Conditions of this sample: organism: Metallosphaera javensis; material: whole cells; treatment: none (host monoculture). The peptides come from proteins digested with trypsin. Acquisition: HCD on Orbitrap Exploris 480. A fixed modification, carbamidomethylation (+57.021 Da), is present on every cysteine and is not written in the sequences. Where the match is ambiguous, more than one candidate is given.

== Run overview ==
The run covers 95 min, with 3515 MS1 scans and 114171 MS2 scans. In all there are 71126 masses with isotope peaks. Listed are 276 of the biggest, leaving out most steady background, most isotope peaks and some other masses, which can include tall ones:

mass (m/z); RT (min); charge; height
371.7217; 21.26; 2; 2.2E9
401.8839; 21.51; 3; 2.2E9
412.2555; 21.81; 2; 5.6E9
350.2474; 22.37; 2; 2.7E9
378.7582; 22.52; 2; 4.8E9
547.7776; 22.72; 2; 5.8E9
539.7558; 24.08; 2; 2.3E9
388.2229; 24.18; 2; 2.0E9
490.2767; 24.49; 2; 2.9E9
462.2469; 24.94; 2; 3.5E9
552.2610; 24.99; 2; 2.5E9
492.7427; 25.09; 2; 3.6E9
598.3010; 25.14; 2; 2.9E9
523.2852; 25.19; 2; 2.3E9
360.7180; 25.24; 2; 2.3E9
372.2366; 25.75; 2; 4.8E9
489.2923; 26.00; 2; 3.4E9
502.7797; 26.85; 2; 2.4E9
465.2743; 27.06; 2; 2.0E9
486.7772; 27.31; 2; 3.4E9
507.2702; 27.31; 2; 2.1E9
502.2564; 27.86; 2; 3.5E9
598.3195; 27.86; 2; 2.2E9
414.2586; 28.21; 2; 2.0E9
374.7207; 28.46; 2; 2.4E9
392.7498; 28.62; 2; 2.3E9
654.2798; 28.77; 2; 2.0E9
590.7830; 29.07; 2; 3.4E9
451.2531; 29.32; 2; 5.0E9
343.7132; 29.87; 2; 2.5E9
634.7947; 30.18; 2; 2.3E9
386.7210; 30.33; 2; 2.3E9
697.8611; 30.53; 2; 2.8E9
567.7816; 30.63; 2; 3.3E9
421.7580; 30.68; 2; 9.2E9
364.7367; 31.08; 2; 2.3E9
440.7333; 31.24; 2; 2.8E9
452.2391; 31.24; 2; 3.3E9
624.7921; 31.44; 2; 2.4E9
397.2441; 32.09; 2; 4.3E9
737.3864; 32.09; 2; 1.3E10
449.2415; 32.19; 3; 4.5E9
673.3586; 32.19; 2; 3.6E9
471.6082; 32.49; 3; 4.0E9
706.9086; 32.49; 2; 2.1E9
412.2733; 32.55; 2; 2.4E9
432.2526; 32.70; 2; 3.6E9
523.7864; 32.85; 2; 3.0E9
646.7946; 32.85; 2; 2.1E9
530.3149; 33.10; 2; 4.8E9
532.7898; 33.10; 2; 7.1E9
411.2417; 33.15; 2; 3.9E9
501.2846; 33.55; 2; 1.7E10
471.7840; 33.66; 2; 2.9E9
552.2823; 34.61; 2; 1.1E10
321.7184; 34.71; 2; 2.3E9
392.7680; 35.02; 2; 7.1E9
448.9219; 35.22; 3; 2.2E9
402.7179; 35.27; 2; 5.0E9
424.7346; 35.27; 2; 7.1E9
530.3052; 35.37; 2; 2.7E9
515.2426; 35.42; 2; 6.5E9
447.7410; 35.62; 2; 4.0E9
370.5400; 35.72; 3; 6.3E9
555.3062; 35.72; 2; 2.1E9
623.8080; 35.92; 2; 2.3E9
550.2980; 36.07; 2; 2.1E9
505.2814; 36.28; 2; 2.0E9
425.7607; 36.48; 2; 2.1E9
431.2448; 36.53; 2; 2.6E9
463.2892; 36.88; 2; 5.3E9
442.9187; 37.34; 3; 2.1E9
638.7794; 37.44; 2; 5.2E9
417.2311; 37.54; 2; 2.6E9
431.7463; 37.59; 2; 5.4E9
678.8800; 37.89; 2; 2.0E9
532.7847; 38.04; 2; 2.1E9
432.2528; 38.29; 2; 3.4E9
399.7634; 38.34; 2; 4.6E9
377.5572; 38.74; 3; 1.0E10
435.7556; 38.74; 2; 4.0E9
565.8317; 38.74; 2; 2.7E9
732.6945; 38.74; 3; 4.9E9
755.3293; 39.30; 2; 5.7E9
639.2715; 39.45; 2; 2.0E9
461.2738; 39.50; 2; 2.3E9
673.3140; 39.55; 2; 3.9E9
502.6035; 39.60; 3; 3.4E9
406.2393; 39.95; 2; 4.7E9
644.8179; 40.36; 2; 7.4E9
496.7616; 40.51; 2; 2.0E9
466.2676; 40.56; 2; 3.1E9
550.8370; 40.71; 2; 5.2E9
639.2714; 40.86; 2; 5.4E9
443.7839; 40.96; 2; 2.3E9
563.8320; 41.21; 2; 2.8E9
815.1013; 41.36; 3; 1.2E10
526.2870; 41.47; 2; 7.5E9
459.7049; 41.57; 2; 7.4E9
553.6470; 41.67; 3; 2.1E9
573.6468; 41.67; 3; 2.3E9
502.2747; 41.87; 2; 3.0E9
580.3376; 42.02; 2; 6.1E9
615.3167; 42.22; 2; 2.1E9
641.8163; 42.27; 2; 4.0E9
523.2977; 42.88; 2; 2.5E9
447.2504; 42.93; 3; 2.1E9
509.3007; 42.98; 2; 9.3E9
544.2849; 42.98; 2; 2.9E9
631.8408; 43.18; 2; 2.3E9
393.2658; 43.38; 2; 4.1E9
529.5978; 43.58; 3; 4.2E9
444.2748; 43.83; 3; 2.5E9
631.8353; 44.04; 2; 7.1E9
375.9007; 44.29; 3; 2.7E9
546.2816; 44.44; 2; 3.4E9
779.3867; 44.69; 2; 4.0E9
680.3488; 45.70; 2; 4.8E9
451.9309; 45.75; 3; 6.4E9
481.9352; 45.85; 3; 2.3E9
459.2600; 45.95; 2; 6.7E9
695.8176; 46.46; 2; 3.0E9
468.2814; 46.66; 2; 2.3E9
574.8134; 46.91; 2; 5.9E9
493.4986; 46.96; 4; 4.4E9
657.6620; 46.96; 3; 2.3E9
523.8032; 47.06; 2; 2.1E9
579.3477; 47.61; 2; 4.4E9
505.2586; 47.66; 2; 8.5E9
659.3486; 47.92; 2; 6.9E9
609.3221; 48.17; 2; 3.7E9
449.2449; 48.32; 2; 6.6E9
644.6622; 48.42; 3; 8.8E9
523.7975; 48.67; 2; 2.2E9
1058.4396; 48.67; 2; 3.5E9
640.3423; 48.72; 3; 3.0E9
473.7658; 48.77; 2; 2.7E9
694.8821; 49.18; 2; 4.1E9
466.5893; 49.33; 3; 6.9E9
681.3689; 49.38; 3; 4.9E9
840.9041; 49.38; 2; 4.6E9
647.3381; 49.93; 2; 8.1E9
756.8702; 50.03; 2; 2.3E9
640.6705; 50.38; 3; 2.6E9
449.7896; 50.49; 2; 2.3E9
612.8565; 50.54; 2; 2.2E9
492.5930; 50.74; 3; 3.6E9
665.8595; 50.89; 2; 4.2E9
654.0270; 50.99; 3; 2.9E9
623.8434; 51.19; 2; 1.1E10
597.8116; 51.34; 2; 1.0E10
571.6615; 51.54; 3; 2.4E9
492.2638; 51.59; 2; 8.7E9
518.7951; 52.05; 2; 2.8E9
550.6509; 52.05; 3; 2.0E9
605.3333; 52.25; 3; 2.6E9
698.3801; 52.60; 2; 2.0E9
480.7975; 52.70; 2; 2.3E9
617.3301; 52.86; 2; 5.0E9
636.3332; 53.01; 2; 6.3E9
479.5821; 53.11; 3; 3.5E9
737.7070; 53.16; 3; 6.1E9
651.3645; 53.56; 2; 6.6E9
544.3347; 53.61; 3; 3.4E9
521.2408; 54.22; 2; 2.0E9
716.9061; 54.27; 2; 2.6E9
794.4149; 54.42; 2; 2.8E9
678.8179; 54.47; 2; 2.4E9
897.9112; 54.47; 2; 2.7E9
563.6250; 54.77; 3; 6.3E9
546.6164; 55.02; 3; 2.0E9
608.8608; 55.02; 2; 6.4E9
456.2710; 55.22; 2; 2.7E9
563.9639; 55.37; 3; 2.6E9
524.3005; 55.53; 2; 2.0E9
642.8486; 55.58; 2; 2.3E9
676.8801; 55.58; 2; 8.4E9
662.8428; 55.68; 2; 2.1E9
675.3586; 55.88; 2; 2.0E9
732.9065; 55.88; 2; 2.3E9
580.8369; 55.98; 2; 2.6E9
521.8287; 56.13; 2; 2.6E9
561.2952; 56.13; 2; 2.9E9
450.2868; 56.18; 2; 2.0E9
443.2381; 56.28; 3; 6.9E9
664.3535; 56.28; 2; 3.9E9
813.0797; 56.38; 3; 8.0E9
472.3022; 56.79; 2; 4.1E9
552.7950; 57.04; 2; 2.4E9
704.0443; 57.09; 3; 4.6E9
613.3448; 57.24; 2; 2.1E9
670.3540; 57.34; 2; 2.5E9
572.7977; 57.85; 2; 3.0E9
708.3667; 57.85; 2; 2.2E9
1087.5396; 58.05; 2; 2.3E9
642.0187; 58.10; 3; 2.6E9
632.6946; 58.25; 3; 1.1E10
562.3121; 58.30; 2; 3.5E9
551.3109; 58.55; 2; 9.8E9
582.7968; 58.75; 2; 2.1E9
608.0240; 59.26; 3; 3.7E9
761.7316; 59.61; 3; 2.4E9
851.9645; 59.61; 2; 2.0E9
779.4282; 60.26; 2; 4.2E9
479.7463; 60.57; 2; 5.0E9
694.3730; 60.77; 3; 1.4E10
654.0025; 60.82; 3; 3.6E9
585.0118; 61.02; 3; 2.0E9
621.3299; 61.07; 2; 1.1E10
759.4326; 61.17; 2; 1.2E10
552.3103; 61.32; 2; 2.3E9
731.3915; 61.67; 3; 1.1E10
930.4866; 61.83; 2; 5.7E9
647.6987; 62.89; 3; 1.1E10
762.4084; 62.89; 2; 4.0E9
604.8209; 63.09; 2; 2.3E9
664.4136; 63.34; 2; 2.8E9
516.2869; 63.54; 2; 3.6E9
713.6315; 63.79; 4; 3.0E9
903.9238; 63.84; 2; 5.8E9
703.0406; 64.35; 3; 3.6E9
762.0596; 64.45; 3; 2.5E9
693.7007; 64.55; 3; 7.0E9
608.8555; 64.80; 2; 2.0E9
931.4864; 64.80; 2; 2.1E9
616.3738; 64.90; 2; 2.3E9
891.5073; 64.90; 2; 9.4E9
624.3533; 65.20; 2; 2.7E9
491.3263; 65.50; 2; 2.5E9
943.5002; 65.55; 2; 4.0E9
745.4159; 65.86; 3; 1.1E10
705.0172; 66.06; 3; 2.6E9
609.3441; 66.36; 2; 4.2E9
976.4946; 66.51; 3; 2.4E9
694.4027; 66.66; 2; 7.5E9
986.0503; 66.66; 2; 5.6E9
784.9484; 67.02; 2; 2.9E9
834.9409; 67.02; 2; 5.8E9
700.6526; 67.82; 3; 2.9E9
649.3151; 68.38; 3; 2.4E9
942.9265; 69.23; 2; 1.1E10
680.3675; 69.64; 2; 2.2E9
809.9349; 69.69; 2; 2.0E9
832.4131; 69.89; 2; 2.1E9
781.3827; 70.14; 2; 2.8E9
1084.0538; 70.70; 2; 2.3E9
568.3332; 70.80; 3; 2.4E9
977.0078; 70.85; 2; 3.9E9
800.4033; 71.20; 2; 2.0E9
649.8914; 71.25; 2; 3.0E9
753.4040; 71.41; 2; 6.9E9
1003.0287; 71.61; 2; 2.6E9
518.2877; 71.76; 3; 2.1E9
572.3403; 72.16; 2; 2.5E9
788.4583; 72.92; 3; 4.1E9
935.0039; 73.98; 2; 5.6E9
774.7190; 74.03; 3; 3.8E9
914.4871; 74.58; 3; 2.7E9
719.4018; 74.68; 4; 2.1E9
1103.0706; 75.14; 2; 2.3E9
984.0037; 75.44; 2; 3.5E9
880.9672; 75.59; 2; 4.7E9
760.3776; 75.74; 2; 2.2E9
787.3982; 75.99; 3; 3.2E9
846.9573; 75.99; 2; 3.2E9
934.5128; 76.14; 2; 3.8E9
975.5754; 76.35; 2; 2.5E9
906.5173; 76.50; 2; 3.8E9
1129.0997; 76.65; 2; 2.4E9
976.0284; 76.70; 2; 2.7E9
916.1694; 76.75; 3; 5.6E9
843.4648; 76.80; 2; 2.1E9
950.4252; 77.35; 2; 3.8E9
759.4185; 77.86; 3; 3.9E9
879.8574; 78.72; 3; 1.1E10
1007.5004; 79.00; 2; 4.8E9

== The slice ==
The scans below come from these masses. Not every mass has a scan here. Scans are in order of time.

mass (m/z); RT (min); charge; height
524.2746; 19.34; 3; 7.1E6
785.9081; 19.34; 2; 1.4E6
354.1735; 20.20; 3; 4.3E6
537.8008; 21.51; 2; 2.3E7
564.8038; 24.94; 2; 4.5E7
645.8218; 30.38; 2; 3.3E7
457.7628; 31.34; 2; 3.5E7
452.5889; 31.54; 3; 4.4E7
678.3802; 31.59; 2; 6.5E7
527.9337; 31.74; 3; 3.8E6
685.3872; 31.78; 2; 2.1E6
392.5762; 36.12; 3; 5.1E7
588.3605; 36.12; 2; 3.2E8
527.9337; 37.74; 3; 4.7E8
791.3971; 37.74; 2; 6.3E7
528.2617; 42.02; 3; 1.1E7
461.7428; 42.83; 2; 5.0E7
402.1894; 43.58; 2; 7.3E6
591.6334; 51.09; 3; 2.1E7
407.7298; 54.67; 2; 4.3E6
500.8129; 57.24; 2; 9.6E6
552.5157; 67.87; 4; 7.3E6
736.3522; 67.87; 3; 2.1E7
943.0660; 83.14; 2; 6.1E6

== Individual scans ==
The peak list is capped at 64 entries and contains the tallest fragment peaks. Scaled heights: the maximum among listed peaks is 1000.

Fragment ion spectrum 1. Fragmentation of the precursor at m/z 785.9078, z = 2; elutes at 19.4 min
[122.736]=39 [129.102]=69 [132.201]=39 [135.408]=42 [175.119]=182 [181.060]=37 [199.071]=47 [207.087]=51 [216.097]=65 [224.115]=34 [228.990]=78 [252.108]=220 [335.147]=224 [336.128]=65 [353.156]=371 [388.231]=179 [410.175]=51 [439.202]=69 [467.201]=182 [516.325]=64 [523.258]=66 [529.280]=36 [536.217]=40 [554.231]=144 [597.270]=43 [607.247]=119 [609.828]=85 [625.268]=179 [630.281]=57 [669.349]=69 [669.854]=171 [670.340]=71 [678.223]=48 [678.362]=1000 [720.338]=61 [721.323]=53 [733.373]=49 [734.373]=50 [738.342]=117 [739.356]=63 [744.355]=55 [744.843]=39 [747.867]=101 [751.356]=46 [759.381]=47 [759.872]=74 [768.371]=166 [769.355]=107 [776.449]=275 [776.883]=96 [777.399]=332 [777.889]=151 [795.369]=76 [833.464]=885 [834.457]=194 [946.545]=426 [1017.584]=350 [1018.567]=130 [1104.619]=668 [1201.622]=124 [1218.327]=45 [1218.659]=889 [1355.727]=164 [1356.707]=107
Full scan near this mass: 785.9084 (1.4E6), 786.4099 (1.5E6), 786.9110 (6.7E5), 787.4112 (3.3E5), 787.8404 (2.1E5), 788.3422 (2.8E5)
Fragment matches:
y13^2+	678.362
y12	1218.659
y8	833.464
y11	1104.619
y9	946.545
b3	353.156
y10	1017.584
parent-17^2+	777.399
y7	776.449
b3-18	335.147
HN internal	252.108
b4	467.201
y1	175.119
b6	625.268
y4	388.231
y13-17^2+	669.854
y13	1355.727
b5	554.231
y12-17	1201.622
y12^2+	609.828
b8	795.369
a4	439.202
b2	216.097
b3-17	336.128
y5	516.325
b7-18	720.338
b7-17	721.323
b2-17	199.071
a6	597.270
b5-18	536.217
HN-28 internal	224.115
Possible peptides: {"SQHNSALGPYKGGVR": "very high"}

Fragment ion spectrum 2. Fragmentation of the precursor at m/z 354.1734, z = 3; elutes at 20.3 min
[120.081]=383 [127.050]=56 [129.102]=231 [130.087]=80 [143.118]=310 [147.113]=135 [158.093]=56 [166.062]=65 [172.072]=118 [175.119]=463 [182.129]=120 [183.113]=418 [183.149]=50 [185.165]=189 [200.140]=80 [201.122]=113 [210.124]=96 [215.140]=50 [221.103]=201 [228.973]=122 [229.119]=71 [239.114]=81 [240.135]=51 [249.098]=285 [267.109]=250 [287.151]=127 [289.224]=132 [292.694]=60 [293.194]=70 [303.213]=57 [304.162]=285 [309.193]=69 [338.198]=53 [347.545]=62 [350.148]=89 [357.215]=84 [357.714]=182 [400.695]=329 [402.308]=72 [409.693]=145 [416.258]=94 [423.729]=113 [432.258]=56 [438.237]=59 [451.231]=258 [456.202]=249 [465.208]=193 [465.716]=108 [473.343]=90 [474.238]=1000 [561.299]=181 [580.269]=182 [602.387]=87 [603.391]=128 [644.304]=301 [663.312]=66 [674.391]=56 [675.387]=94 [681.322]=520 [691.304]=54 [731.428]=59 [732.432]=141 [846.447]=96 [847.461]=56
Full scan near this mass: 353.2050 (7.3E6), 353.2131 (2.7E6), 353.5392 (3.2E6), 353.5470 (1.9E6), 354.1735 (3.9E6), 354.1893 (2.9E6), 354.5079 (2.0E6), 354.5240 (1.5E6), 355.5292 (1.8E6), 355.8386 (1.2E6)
Fragment matches:
y5	681.322
y1	175.119
imm(F)	120.081
y2	304.162
y3	451.231
y7-18^2+	465.208
y4	580.269
y6^2+	409.693
y5-18	663.312
y1-17	158.093
a2	215.140
Possible peptides: {"LEHTEFER": "very high"}

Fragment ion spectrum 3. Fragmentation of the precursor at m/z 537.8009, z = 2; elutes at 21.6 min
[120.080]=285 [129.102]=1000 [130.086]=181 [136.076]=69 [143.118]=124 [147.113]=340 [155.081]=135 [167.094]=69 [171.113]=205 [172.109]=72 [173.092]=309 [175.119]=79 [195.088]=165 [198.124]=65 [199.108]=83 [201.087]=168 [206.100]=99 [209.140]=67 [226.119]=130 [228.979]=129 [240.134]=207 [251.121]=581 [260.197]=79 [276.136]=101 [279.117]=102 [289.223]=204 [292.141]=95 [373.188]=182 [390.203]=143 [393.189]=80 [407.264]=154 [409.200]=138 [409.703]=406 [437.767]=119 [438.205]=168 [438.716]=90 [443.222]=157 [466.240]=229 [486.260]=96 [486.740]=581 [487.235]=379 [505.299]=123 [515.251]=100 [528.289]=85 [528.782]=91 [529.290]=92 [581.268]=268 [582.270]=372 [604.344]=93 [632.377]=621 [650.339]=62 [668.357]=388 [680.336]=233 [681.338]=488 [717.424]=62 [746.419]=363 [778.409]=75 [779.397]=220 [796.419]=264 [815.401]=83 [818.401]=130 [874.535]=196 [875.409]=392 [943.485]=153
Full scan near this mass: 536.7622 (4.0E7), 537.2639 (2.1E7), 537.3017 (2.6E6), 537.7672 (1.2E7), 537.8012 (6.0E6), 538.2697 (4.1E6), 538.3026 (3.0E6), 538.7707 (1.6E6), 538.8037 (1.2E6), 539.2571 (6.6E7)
Fragment matches:
y1-18	129.102
y5	632.377
y6	746.419
y1	147.113
a2	173.092
imm(F)	120.080
PQF internal	373.188
y1-17	130.086
b2	201.087
b4	443.222
y3	407.264
parent-17^2+	529.290
b7	815.401
y2	260.197
Possible peptides: {"AEKNPQFIK": "low", "AEKNPQFLK": "low"}
Leucine and isoleucine cannot be told apart here.

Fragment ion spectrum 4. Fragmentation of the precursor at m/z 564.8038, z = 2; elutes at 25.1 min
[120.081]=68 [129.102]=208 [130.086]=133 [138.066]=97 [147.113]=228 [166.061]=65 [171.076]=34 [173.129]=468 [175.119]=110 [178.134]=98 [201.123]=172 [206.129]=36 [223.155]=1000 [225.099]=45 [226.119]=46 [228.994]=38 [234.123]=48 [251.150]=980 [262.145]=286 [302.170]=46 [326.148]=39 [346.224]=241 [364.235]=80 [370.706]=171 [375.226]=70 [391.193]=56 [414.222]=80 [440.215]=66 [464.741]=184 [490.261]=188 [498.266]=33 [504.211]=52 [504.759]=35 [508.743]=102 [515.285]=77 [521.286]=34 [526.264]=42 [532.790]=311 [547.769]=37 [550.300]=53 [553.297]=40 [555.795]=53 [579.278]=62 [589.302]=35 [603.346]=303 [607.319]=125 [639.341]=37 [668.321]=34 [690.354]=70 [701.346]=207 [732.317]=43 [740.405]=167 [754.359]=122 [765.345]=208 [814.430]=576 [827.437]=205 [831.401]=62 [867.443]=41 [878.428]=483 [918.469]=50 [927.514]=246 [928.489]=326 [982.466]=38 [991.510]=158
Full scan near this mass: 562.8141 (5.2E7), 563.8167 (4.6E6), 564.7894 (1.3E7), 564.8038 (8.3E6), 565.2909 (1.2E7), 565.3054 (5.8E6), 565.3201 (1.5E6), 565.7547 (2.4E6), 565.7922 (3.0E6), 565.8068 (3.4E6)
Fragment matches: no ion series assigned
Possible peptides: no confident match

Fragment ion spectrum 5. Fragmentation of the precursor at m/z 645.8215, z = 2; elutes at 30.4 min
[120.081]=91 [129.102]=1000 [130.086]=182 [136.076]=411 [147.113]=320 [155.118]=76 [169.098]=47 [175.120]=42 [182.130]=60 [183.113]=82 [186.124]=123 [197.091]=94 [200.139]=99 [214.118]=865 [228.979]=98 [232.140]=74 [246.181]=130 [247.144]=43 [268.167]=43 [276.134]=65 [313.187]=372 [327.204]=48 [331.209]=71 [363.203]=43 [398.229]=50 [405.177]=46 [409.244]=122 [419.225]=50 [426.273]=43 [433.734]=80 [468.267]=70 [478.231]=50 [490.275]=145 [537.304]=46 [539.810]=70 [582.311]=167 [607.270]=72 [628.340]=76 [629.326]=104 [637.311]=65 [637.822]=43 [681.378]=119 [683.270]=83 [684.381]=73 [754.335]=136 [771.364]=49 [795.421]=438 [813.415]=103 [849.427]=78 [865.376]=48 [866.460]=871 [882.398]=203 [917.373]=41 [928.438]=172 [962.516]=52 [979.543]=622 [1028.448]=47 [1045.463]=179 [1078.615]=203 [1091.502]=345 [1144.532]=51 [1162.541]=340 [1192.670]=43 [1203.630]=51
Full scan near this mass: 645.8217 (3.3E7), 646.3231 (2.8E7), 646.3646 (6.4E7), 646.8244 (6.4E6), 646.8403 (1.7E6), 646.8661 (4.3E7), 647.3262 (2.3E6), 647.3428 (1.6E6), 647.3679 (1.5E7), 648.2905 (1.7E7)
Fragment matches:
y1-18	129.102
imm(Y)	136.076
y8	1091.502
y9	1162.541
y1	147.113
b7	882.398
y1-17	130.086
b8	1045.463
y7	928.438
b6	754.335
y2	246.181
y3	409.244
y6	813.415
b2	200.139
imm(F)	120.081
b2-17	183.113
b5	607.270
parent-17^2+	637.311
b2-18	182.130
b9	1144.532
b4	478.231
b7-17	865.376
EFQ internal	405.177
y4	537.304
b3	363.203
Possible peptides: {"KAYDEFQYVK": "very high"}
Another precursor seems to contribute: VNVLANVNHVGR, charge 2, m/z 646.36; its peaks: y1 175.120, b2 214.118, y2 232.140, b3 313.187, y3 331.209, b4 426.273, y4 468.267, y5 582.311, y6 681.378, y7 795.421, y8 866.460, y9 979.543, y10 1078.615

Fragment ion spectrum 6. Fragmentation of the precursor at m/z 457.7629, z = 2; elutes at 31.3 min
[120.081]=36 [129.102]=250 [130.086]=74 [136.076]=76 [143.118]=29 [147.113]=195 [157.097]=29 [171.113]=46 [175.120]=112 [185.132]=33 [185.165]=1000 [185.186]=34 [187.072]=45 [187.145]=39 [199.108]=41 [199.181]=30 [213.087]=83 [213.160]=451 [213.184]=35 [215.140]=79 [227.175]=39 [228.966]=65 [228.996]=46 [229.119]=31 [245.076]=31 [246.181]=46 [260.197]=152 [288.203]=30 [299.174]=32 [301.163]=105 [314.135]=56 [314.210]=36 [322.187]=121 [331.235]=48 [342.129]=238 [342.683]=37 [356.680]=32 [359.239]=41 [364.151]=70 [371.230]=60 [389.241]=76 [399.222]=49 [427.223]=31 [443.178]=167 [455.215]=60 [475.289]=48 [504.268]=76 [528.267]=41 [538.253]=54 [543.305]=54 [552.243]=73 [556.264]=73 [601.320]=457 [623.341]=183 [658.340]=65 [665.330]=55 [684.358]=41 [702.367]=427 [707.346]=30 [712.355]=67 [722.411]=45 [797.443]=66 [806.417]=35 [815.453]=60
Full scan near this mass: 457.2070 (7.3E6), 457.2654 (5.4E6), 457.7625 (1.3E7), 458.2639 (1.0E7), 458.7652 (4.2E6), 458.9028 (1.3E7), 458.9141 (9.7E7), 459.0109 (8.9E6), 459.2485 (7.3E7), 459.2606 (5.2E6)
Fragment matches:
a2	185.165
y5	601.320
b2	213.160
y6	702.367
y1-18	129.102
PDE internal	342.129
y1	147.113
TPDE internal	443.178
y2	260.197
y5^2+	301.163
PD internal	213.087
LT internal	215.140
y3	389.241
y4	504.268
y1-17	130.086
y7-18	797.443
y7	815.453
PDEI internal	455.215
y3-18	371.230
TPD internal	314.135
y7-18^2+	399.222
TP-28 internal	171.113
TP internal	199.108
y6-18	684.358
LT-28 internal	187.145
y6-18^2+	342.683
b3	314.210
LTPD internal	427.223
DE internal	245.076
Possible peptides: {"VLTPDEIK": "very high"}

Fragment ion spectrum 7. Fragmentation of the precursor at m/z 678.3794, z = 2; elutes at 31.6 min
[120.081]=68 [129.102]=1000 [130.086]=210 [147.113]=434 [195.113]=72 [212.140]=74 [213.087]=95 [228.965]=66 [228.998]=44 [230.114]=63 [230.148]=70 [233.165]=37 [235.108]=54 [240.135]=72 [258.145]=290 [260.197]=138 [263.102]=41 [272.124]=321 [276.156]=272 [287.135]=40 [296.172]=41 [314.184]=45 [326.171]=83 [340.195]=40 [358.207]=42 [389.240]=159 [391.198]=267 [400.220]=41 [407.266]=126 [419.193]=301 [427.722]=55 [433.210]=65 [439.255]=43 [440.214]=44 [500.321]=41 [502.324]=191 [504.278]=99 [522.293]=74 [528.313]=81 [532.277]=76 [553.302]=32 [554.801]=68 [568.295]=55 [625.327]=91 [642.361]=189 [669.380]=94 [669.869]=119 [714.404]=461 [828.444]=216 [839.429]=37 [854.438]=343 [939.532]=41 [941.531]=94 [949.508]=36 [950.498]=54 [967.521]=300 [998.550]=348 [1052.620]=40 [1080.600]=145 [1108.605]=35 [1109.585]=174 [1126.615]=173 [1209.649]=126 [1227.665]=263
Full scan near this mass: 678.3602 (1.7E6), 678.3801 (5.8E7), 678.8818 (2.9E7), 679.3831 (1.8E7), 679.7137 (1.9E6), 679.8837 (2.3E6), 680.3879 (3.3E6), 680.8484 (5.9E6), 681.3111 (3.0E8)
Fragment matches:
y1-18	129.102
y6	714.404
y1	147.113
y9	998.550
b8	854.438
b9	967.521
y2-18	258.145
y2	276.156
y11	1227.665
y7	828.444
y1-17	130.086
y4	502.324
b6	642.361
y10-17	1109.585
y10	1126.615
y3	389.240
b10	1080.600
b11	1209.649
parent-17^2+	669.869
PD internal	213.087
y8	941.531
parent-18^2+	669.380
b6-17	625.327
PDI internal	326.171
b5	528.313
b2-18	212.140
b2	230.148
y10-18^2+	554.801
TQ internal	230.114
PDILE internal	568.295
b8^2+	427.722
b9-17	950.498
LNPD internal	440.214
PDIL internal	439.255
b3	358.207
a5	500.321
TQGL internal	400.220
a9	939.532
TQG internal	287.135
b3-18	340.195
b9-18	949.508
y10-18	1108.605
Possible peptides: {"KTQGLNPDILEK": "very high"}

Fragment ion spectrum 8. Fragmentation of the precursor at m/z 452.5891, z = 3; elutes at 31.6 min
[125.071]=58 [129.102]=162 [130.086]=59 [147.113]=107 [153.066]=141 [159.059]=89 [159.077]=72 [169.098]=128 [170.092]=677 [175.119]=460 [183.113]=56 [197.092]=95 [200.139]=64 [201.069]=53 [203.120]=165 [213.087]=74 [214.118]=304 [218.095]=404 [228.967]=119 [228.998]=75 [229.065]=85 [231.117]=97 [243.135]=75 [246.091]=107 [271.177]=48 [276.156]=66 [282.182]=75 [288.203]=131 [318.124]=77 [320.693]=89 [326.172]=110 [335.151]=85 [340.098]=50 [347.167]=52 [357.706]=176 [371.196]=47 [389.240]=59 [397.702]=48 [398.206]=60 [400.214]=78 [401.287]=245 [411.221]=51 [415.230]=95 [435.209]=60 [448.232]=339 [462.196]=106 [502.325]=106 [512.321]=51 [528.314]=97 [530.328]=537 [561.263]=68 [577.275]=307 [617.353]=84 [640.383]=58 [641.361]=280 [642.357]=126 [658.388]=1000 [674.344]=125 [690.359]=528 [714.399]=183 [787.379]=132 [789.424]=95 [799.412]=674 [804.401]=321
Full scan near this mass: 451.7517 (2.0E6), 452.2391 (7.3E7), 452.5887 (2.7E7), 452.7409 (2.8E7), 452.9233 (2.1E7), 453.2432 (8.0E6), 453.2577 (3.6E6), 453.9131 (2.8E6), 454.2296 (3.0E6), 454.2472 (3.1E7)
Same neutral mass as scan 7, in a different charge state and at about the same time. Recurring here: scan 7's b5, b6, y1, y2, y3, y4 and y6.
Fragment matches:
y6	714.399
y6^2+	357.706
y1-18	129.102
b6	642.357
y1	147.113
y4	502.325
b5	528.314
b4	415.230
y5	617.353
y2	276.156
b4-17	398.206
y1-17	130.086
y3	389.240
Possible peptides: {"KTQGLNPDILEK": "high"}

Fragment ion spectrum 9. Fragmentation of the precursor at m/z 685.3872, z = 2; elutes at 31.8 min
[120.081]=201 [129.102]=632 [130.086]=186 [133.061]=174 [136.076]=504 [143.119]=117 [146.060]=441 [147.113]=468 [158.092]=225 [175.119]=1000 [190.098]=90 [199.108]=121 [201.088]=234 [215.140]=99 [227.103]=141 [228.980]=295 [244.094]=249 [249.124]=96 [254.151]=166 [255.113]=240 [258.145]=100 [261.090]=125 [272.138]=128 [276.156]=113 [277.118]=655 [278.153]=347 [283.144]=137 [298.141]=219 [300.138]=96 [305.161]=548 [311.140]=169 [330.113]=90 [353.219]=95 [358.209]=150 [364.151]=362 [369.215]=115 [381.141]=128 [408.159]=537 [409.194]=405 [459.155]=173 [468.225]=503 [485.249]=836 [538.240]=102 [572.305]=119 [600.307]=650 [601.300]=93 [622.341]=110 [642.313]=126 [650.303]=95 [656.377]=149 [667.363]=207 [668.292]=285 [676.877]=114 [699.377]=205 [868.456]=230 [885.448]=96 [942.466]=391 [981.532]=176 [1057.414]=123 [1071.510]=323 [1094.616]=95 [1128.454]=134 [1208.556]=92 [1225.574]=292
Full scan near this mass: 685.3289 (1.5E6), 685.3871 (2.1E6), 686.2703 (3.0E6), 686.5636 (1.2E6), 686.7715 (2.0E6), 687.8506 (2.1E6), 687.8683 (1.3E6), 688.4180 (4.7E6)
Fragment matches: no ion series assigned
Possible peptides: unknown

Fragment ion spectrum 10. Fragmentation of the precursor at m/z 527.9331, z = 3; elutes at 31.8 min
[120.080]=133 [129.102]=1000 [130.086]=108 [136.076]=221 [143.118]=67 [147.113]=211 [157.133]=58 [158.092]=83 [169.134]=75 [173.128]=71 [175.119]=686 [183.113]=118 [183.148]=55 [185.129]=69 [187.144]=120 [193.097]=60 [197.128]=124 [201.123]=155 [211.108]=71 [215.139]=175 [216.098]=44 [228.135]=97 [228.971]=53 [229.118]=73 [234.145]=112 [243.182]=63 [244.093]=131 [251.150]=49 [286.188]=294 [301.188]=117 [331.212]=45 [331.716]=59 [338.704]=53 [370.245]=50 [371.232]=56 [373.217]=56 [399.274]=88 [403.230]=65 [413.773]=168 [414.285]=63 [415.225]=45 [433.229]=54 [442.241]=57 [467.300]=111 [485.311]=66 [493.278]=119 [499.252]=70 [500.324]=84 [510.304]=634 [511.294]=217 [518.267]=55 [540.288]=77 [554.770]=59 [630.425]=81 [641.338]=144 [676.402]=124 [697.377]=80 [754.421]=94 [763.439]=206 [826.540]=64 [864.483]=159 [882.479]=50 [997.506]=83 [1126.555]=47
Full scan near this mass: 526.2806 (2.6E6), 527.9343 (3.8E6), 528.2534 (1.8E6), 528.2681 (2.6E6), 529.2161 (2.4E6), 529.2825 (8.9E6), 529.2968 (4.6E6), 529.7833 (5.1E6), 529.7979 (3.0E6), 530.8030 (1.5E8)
Fragment matches:
y1	175.119
y5	641.338
b2	228.135
y6	754.421
y8	997.506
y1-17	158.092
y4	540.288
b2-17	211.108
y8^2+	499.252
y3	403.230
y9-18^2+	554.770
y7-17^2+	433.229
y7	882.479
y9	1126.555
Possible peptides: {"LNEVEDQITHIDR": "very high"}

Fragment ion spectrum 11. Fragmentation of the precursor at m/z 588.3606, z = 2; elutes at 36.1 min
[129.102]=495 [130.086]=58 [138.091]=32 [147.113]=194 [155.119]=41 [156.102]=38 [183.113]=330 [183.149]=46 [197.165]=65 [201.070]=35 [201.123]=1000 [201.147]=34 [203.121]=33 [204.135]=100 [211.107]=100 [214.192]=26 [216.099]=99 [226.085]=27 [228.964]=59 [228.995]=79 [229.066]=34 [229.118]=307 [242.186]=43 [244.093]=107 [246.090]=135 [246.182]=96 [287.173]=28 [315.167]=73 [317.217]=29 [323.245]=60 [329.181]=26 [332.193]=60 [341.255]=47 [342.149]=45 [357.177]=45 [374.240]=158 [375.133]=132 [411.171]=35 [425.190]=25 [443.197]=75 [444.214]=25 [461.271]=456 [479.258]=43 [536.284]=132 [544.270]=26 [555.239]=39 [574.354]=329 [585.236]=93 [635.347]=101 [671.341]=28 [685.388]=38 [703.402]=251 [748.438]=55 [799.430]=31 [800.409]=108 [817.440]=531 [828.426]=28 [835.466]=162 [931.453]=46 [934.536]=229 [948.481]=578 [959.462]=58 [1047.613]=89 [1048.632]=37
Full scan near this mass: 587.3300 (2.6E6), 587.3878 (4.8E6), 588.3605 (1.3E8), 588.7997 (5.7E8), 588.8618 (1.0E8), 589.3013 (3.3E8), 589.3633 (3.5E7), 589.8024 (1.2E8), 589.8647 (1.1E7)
Fragment matches:
y1-18	129.102
y9	934.536
y1	147.113
y8	835.466
y5	536.284
y6	635.347
y2	204.135
y10	1047.613
y3-17	315.167
y3	332.193
b3-18	323.245
y1-17	130.086
y7	748.438
b3	341.255
y4	479.258
b2	242.186
a2	214.192
Possible peptides: {"KLVSLVGFQGK": "very high"}
Another precursor seems to contribute: EVMNEISGAVK, charge 2, m/z 588.80; its peaks: b2 229.118, y2 246.182, y3 317.217, y4 374.240, y5 461.271, y6 574.354, y7 703.402, y8 817.440, y9 948.481

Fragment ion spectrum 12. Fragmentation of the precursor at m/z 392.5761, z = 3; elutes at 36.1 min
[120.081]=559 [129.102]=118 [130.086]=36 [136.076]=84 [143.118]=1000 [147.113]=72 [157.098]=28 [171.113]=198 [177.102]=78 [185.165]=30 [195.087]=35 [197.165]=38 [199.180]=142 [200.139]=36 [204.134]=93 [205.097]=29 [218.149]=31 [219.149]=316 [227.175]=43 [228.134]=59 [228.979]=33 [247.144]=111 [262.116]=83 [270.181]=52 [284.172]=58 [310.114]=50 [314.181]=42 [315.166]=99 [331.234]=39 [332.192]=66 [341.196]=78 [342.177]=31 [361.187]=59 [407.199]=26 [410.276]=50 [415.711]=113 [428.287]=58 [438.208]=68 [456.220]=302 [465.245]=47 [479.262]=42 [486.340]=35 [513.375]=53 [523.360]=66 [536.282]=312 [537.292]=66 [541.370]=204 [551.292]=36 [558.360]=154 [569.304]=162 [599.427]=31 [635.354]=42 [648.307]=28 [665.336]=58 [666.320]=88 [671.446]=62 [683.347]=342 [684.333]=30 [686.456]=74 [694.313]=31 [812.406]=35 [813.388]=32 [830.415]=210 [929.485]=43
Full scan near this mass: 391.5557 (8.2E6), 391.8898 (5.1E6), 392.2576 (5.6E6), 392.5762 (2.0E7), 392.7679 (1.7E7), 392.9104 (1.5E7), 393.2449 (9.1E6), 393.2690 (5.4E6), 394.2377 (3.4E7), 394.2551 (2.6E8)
Same neutral mass as scan 11, in a different charge state and at about the same time. The peaks in common include scan 11's y1, y2, y3, y4, y5 and y6.
Fragment matches:
imm(F)	120.081
y5	536.282
b5	541.370
y1-18	129.102
y3-17	315.166
y2	204.134
y1	147.113
y3	332.192
b5-18	523.360
b4	428.287
a5	513.375
LVG internal	270.181
b4-18	410.276
y4	479.262
y6	635.354
y3-18	314.181
y1-17	130.086
Possible peptides: {"KLVSLVGFQGK": "very high"}

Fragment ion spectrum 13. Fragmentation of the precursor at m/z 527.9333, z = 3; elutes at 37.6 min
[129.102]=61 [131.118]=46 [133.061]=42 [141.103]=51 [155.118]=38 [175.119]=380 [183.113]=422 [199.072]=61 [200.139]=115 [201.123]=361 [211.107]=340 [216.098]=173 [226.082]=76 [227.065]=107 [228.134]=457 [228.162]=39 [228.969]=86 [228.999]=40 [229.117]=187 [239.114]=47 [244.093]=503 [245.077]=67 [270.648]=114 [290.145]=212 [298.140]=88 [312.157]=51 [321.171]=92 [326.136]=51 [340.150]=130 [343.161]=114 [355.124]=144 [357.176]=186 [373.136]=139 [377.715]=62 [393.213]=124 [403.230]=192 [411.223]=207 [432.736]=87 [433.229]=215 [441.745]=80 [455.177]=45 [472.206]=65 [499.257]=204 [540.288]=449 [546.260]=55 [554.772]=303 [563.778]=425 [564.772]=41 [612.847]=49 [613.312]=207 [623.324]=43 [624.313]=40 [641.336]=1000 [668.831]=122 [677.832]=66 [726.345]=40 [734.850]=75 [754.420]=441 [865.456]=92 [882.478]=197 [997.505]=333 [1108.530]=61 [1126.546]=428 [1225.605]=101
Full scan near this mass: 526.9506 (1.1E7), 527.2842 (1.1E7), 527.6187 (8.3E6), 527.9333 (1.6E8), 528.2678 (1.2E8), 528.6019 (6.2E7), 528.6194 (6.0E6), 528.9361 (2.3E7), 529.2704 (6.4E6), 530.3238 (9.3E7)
Same precursor as scan 10, but 6 min later. Recurring here: that scan's y3, y4, y5, y6, y7, y8, y8^2+ and y9.
Fragment matches:
y5	641.336
NE internal	244.093
b2	228.134
y4	540.288
y6	754.420
y9	1126.546
y9^2+	563.778
y1	175.119
EV-28 internal	201.123
b2-17	211.107
y8	997.505
y9-18^2+	554.772
y7-17^2+	433.229
y2	290.145
y10^2+	613.312
y8^2+	499.257
y7	882.478
y3	403.230
EV internal	229.117
b3	357.176
NE-28 internal	216.098
EDQ-18 internal	355.124
EDQ internal	373.136
b3-17	340.150
y11-18^2+	668.831
a2	200.139
NEV internal	343.161
y4^2+	270.648
ED-18 internal	227.065
y10	1225.605
y7-17	865.456
y5^2+	321.171
y7-18^2+	432.736
y7^2+	441.745
NE-18 internal	226.082
y12^2+	734.850
ED internal	245.077
y11^2+	677.832
NEVE internal	472.206
y6^2+	377.715
y9-18	1108.530
TH internal	239.114
y5-18	623.324
y5-17	624.313
y12-17^2+	726.345
Possible peptides: {"LNEVEDQITHIDR": "very high"}

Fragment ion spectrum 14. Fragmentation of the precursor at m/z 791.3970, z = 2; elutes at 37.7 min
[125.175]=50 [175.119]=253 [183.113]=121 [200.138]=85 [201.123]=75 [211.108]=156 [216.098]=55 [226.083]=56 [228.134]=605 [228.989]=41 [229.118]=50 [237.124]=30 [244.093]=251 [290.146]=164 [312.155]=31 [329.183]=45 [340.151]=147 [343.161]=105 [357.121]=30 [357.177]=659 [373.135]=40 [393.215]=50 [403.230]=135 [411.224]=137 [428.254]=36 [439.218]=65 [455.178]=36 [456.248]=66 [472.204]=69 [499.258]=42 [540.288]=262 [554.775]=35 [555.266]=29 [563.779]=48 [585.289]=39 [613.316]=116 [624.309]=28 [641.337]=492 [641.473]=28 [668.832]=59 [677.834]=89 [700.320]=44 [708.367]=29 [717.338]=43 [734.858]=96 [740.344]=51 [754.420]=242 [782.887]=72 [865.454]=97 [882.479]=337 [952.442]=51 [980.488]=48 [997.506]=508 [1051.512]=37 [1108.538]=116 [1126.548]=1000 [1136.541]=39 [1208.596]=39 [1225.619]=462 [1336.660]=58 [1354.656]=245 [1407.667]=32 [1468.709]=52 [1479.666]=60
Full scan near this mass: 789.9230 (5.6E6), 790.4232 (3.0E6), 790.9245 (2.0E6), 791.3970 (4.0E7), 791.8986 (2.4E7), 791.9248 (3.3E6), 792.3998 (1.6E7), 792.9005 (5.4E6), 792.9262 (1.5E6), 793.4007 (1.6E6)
The same neutral mass as scan 13, at another charge and at about the same time. Shared peaks include that scan's y8, y8^2+, y9, y9^2+, y10, y10^2+, y11^2+ and y12^2+.
Fragment matches:
y9	1126.548
b3	357.177
b2	228.134
y8	997.506
y5	641.337
y10	1225.619
y7	882.479
y4	540.288
y1	175.119
NE internal	244.093
y11	1354.656
y6	754.420
y2	290.146
b2-17	211.108
b3-17	340.151
y3	403.230
y10^2+	613.316
y9-18	1108.538
NEV internal	343.161
y7-17	865.454
y12^2+	734.858
y11^2+	677.834
a2	200.138
EV-28 internal	201.123
parent-17^2+	782.887
NEVE internal	472.204
b4	456.248
b4-17	439.218
y11-18^2+	668.832
y11-18	1336.660
NE-18 internal	226.083
NE-28 internal	216.098
y12	1468.709
EV internal	229.118
y9^2+	563.779
y8-17	980.488
a3	329.183
b6	700.320
y8^2+	499.258
EDQ internal	373.135
b5	585.289
y10-17	1208.596
a4	428.254
y9-18^2+	554.775
b12	1407.667
y9-17^2+	555.266
y5-17	624.309
Possible peptides: {"LNEVEDQITHIDR": "very high"}

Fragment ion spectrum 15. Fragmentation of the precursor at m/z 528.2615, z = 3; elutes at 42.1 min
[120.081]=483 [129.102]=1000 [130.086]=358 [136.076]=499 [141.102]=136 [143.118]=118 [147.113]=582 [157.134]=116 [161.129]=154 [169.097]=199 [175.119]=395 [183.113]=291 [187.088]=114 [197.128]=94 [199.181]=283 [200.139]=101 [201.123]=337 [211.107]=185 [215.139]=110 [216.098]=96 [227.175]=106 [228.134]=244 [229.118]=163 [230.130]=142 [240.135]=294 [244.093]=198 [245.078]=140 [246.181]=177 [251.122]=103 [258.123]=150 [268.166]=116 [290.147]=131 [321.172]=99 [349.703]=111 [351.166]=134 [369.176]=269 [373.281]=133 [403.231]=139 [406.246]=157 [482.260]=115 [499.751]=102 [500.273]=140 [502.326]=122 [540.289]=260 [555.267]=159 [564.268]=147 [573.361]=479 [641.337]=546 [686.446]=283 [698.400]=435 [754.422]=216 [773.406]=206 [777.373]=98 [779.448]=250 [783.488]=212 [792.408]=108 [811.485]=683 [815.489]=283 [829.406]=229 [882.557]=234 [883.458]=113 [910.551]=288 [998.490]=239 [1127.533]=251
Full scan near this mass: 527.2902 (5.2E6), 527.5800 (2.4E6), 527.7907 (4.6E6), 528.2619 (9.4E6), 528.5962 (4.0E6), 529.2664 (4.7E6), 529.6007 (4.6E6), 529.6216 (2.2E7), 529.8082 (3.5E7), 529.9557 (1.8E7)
Compared with scan 14, this peptide measures about 0.98 Da heavier. The peaks in common include that scan's b2, y1, y2, y3, y4, y5 and y6. Moved by the same mass, divided by the ion's charge: scan 14's y7 to 883.458, y8 to 998.490, y8^2+ to 499.751, y9 to 1127.533, y9^2+ to 564.268.
Fragment matches:
y5	641.337
y1	175.119
y4	540.289
y9	1127.533
b2	228.134
y8	998.490
y6	754.422
b2-17	211.107
y9-18^2+	555.267
y9^2+	564.268
y3	403.231
y2	290.147
y7	883.458
y8^2+	499.751
a2	200.139
y5^2+	321.172
Possible peptides: {"LNEVEDQ[Deamidated]ITHIDR": "very high"}

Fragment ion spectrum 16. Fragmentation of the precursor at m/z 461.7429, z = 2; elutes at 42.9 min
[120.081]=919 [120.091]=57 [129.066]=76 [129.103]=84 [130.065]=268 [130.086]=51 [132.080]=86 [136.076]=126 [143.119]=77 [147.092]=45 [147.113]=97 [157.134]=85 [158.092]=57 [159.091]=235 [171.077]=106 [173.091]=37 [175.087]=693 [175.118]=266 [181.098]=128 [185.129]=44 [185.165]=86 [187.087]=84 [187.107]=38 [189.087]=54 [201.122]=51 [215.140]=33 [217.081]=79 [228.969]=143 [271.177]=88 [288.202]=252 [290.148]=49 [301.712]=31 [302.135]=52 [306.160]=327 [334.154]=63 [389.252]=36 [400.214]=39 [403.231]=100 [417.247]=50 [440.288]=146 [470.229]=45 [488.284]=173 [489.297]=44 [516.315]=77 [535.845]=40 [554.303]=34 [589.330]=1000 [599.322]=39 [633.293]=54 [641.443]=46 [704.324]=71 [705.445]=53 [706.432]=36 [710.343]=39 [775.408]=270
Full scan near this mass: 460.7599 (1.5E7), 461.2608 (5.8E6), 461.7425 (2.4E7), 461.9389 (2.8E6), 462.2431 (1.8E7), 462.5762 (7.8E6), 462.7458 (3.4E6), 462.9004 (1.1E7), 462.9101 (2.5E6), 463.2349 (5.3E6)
Fragment matches:
y5	589.330
imm(F)	120.081
a2	306.160
y6	775.408
y1	175.118
y2	288.202
imm(W)	159.091
y4	488.284
y2-17	271.177
b2	334.154
y1-17	158.092
TAE internal	302.135
y3	417.247
y3-17	400.214
TA internal	173.091
Possible peptides: {"FWTAELR": "very high"}

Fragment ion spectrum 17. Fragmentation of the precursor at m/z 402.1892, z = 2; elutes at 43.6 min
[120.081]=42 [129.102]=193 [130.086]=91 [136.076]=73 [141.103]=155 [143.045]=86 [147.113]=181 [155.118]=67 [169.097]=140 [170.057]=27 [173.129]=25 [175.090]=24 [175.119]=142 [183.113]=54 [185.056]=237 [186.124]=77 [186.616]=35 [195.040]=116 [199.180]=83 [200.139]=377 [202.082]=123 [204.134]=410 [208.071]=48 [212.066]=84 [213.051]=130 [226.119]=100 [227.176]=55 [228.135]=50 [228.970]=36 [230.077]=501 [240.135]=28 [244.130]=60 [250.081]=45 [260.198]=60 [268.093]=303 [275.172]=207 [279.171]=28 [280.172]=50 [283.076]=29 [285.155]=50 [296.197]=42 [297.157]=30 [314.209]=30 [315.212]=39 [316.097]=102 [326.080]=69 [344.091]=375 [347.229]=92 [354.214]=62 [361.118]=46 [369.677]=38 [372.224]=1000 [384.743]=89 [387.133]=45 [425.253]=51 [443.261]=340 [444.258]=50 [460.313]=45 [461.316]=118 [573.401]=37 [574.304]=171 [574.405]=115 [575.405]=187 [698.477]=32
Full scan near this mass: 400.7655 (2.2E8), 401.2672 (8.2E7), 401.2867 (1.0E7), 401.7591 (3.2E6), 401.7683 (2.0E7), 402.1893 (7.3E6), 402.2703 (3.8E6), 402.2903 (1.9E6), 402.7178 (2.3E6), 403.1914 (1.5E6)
Fragment matches:
y4	372.224
b2	230.077
y2	204.134
b3-17	344.091
y5	443.261
y3	275.172
y1-18	129.102
y1	147.113
y6	574.304
AP-28 internal	141.103
AP internal	169.097
b2-17	213.051
a2	202.082
PAG internal	226.119
y1-17	130.086
b2-18	212.066
y2-18	186.124
y4-18	354.214
b3	361.118
y4^2+	186.616
APAG internal	297.157
APA internal	240.135
Possible peptides: {"DNMAPAGK": "very high"}

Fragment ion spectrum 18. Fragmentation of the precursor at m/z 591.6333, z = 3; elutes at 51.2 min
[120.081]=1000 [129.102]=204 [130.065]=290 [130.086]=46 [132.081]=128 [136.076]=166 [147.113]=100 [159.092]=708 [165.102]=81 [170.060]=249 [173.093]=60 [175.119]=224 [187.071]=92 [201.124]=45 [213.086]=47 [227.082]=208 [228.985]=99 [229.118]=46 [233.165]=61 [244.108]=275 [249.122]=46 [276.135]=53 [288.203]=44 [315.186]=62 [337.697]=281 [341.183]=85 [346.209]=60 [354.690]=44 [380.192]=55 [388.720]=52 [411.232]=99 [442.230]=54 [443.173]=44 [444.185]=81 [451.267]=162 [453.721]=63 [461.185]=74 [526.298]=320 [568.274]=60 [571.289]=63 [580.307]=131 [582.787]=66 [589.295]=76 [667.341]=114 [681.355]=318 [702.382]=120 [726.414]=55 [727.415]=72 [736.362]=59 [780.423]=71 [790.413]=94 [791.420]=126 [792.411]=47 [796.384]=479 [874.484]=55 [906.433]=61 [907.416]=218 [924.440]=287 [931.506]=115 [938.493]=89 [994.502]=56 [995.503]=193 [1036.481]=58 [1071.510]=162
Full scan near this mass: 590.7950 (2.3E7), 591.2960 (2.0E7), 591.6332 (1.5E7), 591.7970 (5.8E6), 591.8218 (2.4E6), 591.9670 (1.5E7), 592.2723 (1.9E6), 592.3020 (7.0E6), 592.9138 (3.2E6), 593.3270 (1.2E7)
Fragment matches:
imm(F)	120.081
y6	796.384
y5	681.355
y7	924.440
y1	175.119
y7-17	907.416
imm(Y)	136.076
y8	1071.510
y3	451.267
y4	580.307
b6	702.382
b3	341.183
b5	589.295
y7-18^2+	453.721
b5-18	571.289
y7-18	906.433
b4	442.230
FQ internal	276.135
b2	213.086
TF internal	249.122
y2	288.203
Possible peptides: {"PDKTFIFQDTEYIR": "very high"}

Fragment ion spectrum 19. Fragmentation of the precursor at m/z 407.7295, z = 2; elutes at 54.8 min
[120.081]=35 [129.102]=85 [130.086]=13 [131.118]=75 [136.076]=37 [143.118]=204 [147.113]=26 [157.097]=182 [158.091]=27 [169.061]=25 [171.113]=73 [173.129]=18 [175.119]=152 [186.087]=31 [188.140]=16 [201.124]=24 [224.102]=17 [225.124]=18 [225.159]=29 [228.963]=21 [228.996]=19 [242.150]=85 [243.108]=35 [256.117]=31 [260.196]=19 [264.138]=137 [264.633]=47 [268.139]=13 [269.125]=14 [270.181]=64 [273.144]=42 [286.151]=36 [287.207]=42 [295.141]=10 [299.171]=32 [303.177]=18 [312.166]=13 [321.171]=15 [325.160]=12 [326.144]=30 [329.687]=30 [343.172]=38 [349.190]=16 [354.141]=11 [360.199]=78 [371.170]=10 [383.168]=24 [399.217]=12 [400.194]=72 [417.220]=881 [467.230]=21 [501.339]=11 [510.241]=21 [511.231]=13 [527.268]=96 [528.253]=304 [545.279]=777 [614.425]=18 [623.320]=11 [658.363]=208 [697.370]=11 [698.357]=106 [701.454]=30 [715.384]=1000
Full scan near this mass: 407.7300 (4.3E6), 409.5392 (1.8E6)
Fragment matches:
y7	715.384
y4	417.220
y5	545.279
y5-17	528.253
y6	658.363
GL-28 internal	143.118
b2	157.097
y1	175.119
y7-17	698.357
LQ internal	242.150
a2	129.102
y3	360.199
GL internal	171.113
y4-17	400.194
b3	270.181
y5-17^2+	264.633
y5^2+	273.144
y3-17	343.172
y2-17	286.151
QGG internal	243.108
GLQ internal	299.171
QG internal	186.087
y6^2+	329.687
y1-17	158.091
y2	303.177
y6-17^2+	321.171
parent-17^2+	399.217
b7-17	623.320
QGGQ internal	371.170
Possible peptides: {"VGLQGGQR": "very high"}

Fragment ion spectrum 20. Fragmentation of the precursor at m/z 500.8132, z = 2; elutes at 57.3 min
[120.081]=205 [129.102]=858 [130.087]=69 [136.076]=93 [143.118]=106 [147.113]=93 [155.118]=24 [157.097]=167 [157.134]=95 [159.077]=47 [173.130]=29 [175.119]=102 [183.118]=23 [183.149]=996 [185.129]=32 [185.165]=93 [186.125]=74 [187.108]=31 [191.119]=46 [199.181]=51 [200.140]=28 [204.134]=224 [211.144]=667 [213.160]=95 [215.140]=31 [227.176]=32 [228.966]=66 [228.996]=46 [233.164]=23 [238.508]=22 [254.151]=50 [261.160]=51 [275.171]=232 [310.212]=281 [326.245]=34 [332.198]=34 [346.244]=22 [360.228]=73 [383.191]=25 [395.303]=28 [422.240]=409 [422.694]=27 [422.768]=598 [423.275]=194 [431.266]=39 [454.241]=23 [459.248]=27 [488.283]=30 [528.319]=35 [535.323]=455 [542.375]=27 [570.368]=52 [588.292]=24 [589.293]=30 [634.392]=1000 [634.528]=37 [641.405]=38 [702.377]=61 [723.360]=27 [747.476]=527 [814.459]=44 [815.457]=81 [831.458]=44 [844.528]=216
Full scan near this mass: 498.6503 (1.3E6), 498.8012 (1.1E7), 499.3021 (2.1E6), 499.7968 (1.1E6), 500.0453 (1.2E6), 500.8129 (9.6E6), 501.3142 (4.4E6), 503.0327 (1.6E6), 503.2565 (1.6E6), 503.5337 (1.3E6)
Fragment matches:
y6	634.392
PL-28 internal	183.149
a2	129.102
PL internal	211.144
y8^2+	422.768
y7	747.476
y5	535.323
y4	422.240
VPL internal	310.212
y3	275.171
y2	204.134
y8	844.528
imm(F)	120.081
b2	157.097
LV internal	213.160
LV-28 internal	185.165
y1	147.113
y2-18	186.125
VIF internal	360.228
y1-17	130.087
PLVIF internal	570.368
IF internal	261.160
b3	254.151
VIFA internal	431.266
PLVIFA internal	641.405
LVI internal	326.245
IFA internal	332.198
y2-17	187.108
IF-28 internal	233.164
Possible peptides: {"GVPLVIFAGK": "very high"}

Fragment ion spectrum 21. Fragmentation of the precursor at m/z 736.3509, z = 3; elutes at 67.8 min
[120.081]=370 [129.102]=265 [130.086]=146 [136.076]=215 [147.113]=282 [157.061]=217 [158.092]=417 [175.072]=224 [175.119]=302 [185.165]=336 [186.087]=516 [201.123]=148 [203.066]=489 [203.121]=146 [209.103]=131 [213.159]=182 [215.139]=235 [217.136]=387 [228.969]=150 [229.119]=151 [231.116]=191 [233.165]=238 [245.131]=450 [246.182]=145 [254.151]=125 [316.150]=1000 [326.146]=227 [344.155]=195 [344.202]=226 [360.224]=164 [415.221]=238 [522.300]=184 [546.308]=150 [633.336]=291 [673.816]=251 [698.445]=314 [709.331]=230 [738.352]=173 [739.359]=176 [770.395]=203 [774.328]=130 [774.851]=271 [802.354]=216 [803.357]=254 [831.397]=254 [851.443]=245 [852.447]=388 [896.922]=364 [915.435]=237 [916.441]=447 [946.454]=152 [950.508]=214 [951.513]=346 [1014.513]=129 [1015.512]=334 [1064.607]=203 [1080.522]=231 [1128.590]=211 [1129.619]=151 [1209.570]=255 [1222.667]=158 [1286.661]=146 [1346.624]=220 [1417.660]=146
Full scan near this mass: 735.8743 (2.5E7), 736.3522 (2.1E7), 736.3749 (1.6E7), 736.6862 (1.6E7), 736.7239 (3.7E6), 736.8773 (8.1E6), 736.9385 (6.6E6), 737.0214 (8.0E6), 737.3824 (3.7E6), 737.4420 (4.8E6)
Fragment matches:
b3	316.150
b2	203.066
imm(F)	120.081
y14^2+	896.922
y5	633.336
y1	147.113
y12^2+	774.851
y1-18	129.102
y9	1209.570
y13^2+	831.397
y10^2+	673.816
b4	415.221
y8	1080.522
y11^2+	709.331
LVM internal	344.202
a2	175.072
y10	1346.624
imm(Y)	136.076
y6	770.395
y3	360.224
y15^2+	946.454
y4	546.308
y11	1417.660
y1-17	130.086
y2	246.182
Possible peptides: {"SDLVMLMAHEYFHSWNVK": "very high"}

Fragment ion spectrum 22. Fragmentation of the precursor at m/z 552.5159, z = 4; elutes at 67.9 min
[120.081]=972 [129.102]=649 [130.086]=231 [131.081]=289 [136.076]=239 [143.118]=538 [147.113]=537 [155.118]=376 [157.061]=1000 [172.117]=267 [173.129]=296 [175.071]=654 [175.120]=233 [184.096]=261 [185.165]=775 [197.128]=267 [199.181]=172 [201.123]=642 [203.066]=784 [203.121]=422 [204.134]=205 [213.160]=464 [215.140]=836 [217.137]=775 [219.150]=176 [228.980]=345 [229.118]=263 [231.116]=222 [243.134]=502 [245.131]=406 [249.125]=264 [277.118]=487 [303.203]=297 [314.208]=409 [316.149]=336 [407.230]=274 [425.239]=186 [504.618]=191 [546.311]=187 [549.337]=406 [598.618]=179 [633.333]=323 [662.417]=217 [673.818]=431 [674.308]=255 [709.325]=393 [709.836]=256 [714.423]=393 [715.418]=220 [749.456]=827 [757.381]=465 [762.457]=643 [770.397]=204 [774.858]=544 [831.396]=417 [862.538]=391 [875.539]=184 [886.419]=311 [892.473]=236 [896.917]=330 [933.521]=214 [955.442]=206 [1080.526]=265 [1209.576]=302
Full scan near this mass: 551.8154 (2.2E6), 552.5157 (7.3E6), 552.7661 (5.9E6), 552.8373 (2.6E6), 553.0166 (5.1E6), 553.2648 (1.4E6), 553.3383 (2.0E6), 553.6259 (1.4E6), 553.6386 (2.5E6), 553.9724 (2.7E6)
Same neutral mass as scan 21, at another charge and at about the same time. Recurring here: that scan's y6, y8, y9, y10^2+, y11^2+, y12^2+, y13^2+ and y14^2+.
Fragment matches:
imm(F)	120.081
b2	203.066
a2	175.071
y1-18	129.102
y12^2+	774.858
y1	147.113
y10^2+	673.818
y13^2+	831.396
y11^2+	709.325
b3	316.149
y14^2+	896.917
y5	633.333
y9	1209.576
y8	1080.526
imm(Y)	136.076
y1-17	130.086
y6	770.397
y4	546.311
Possible peptides: {"SDLVMLMAHEYFHSWNVK": "very high"}
Another precursor seems to contribute: ELISIFVVGK, charge 2, m/z 552.84; its peaks: y2 204.134, b2 243.134, y3 303.203, y5 549.337, y7 749.456, y8 862.538

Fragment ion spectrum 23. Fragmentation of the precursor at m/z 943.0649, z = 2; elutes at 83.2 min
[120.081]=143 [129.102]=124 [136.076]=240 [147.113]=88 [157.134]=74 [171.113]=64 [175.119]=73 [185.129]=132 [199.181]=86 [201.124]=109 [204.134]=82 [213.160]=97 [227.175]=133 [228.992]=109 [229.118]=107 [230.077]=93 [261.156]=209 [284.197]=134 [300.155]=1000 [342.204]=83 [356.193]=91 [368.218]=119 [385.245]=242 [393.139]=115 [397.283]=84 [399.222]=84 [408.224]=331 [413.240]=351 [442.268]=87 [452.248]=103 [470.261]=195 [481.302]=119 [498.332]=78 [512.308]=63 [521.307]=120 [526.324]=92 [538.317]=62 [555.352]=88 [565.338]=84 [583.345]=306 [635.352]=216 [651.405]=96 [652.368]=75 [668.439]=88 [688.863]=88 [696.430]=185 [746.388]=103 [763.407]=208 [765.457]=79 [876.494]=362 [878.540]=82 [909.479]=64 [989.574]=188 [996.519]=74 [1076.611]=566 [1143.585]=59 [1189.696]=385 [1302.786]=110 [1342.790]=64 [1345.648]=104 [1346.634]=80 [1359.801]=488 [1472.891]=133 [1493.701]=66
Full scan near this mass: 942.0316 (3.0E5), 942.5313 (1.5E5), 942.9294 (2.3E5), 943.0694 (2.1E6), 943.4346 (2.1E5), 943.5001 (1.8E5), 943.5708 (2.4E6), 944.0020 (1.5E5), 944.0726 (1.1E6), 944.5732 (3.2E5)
Fragment matches:
b3	300.155
y10	1076.611
y13	1359.801
y11	1189.696
y8	876.494
b4	413.240
y4	408.224
b6	583.345
a4	385.245
y6	635.352
y3	261.156
y7	763.407
y9	989.574
b7	696.430
imm(F)	120.081
LLG internal	284.197
y14	1472.891
LL internal	227.175
b2	185.129
y1-18	129.102
y5	521.307
y12	1302.786
LS internal	201.124
DL internal	229.118
y7-17	746.388
b5	526.324
LQN internal	356.193
a7	668.439
y1	147.113
a6	555.352
SILQ internal	442.268
LL-28 internal	199.181
DLLG internal	399.222
b6-18	565.338
LLGL internal	397.283
DLL internal	342.204
b9-18	878.540
y2	204.134
a5	498.332
a2	157.134
LG internal	171.113
Possible peptides: {"IADLLGLLSILQNIFGGK": "very high"}

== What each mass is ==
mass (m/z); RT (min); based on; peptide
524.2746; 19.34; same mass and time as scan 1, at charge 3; SQHNSALGPYKGGVR
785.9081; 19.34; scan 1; SQHNSALGPYKGGVR
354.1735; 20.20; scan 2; LEHTEFER
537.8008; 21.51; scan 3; AEKNPQFIK (I or L uncertain)
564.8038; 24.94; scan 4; unknown
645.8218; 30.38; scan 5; KAYDEFQYVK
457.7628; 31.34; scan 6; VLTPDEIK
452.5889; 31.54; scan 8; KTQGLNPDILEK
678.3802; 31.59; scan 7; KTQGLNPDILEK
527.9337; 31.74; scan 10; LNEVEDQITHIDR
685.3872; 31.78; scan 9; unknown
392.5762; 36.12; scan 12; KLVSLVGFQGK
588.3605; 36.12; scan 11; KLVSLVGFQGK
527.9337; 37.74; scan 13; LNEVEDQITHIDR
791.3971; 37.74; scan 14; LNEVEDQITHIDR
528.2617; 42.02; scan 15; LNEVEDQ[Deamidated]ITHIDR
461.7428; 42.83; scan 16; FWTAELR
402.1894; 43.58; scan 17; DNMAPAGK
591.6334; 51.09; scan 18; PDKTFIFQDTEYIR
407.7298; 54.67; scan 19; VGLQGGQR
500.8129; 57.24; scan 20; GVPLVIFAGK
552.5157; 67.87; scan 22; SDLVMLMAHEYFHSWNVK
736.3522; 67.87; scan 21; SDLVMLMAHEYFHSWNVK
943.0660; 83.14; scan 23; IADLLGLLSILQNIFGGK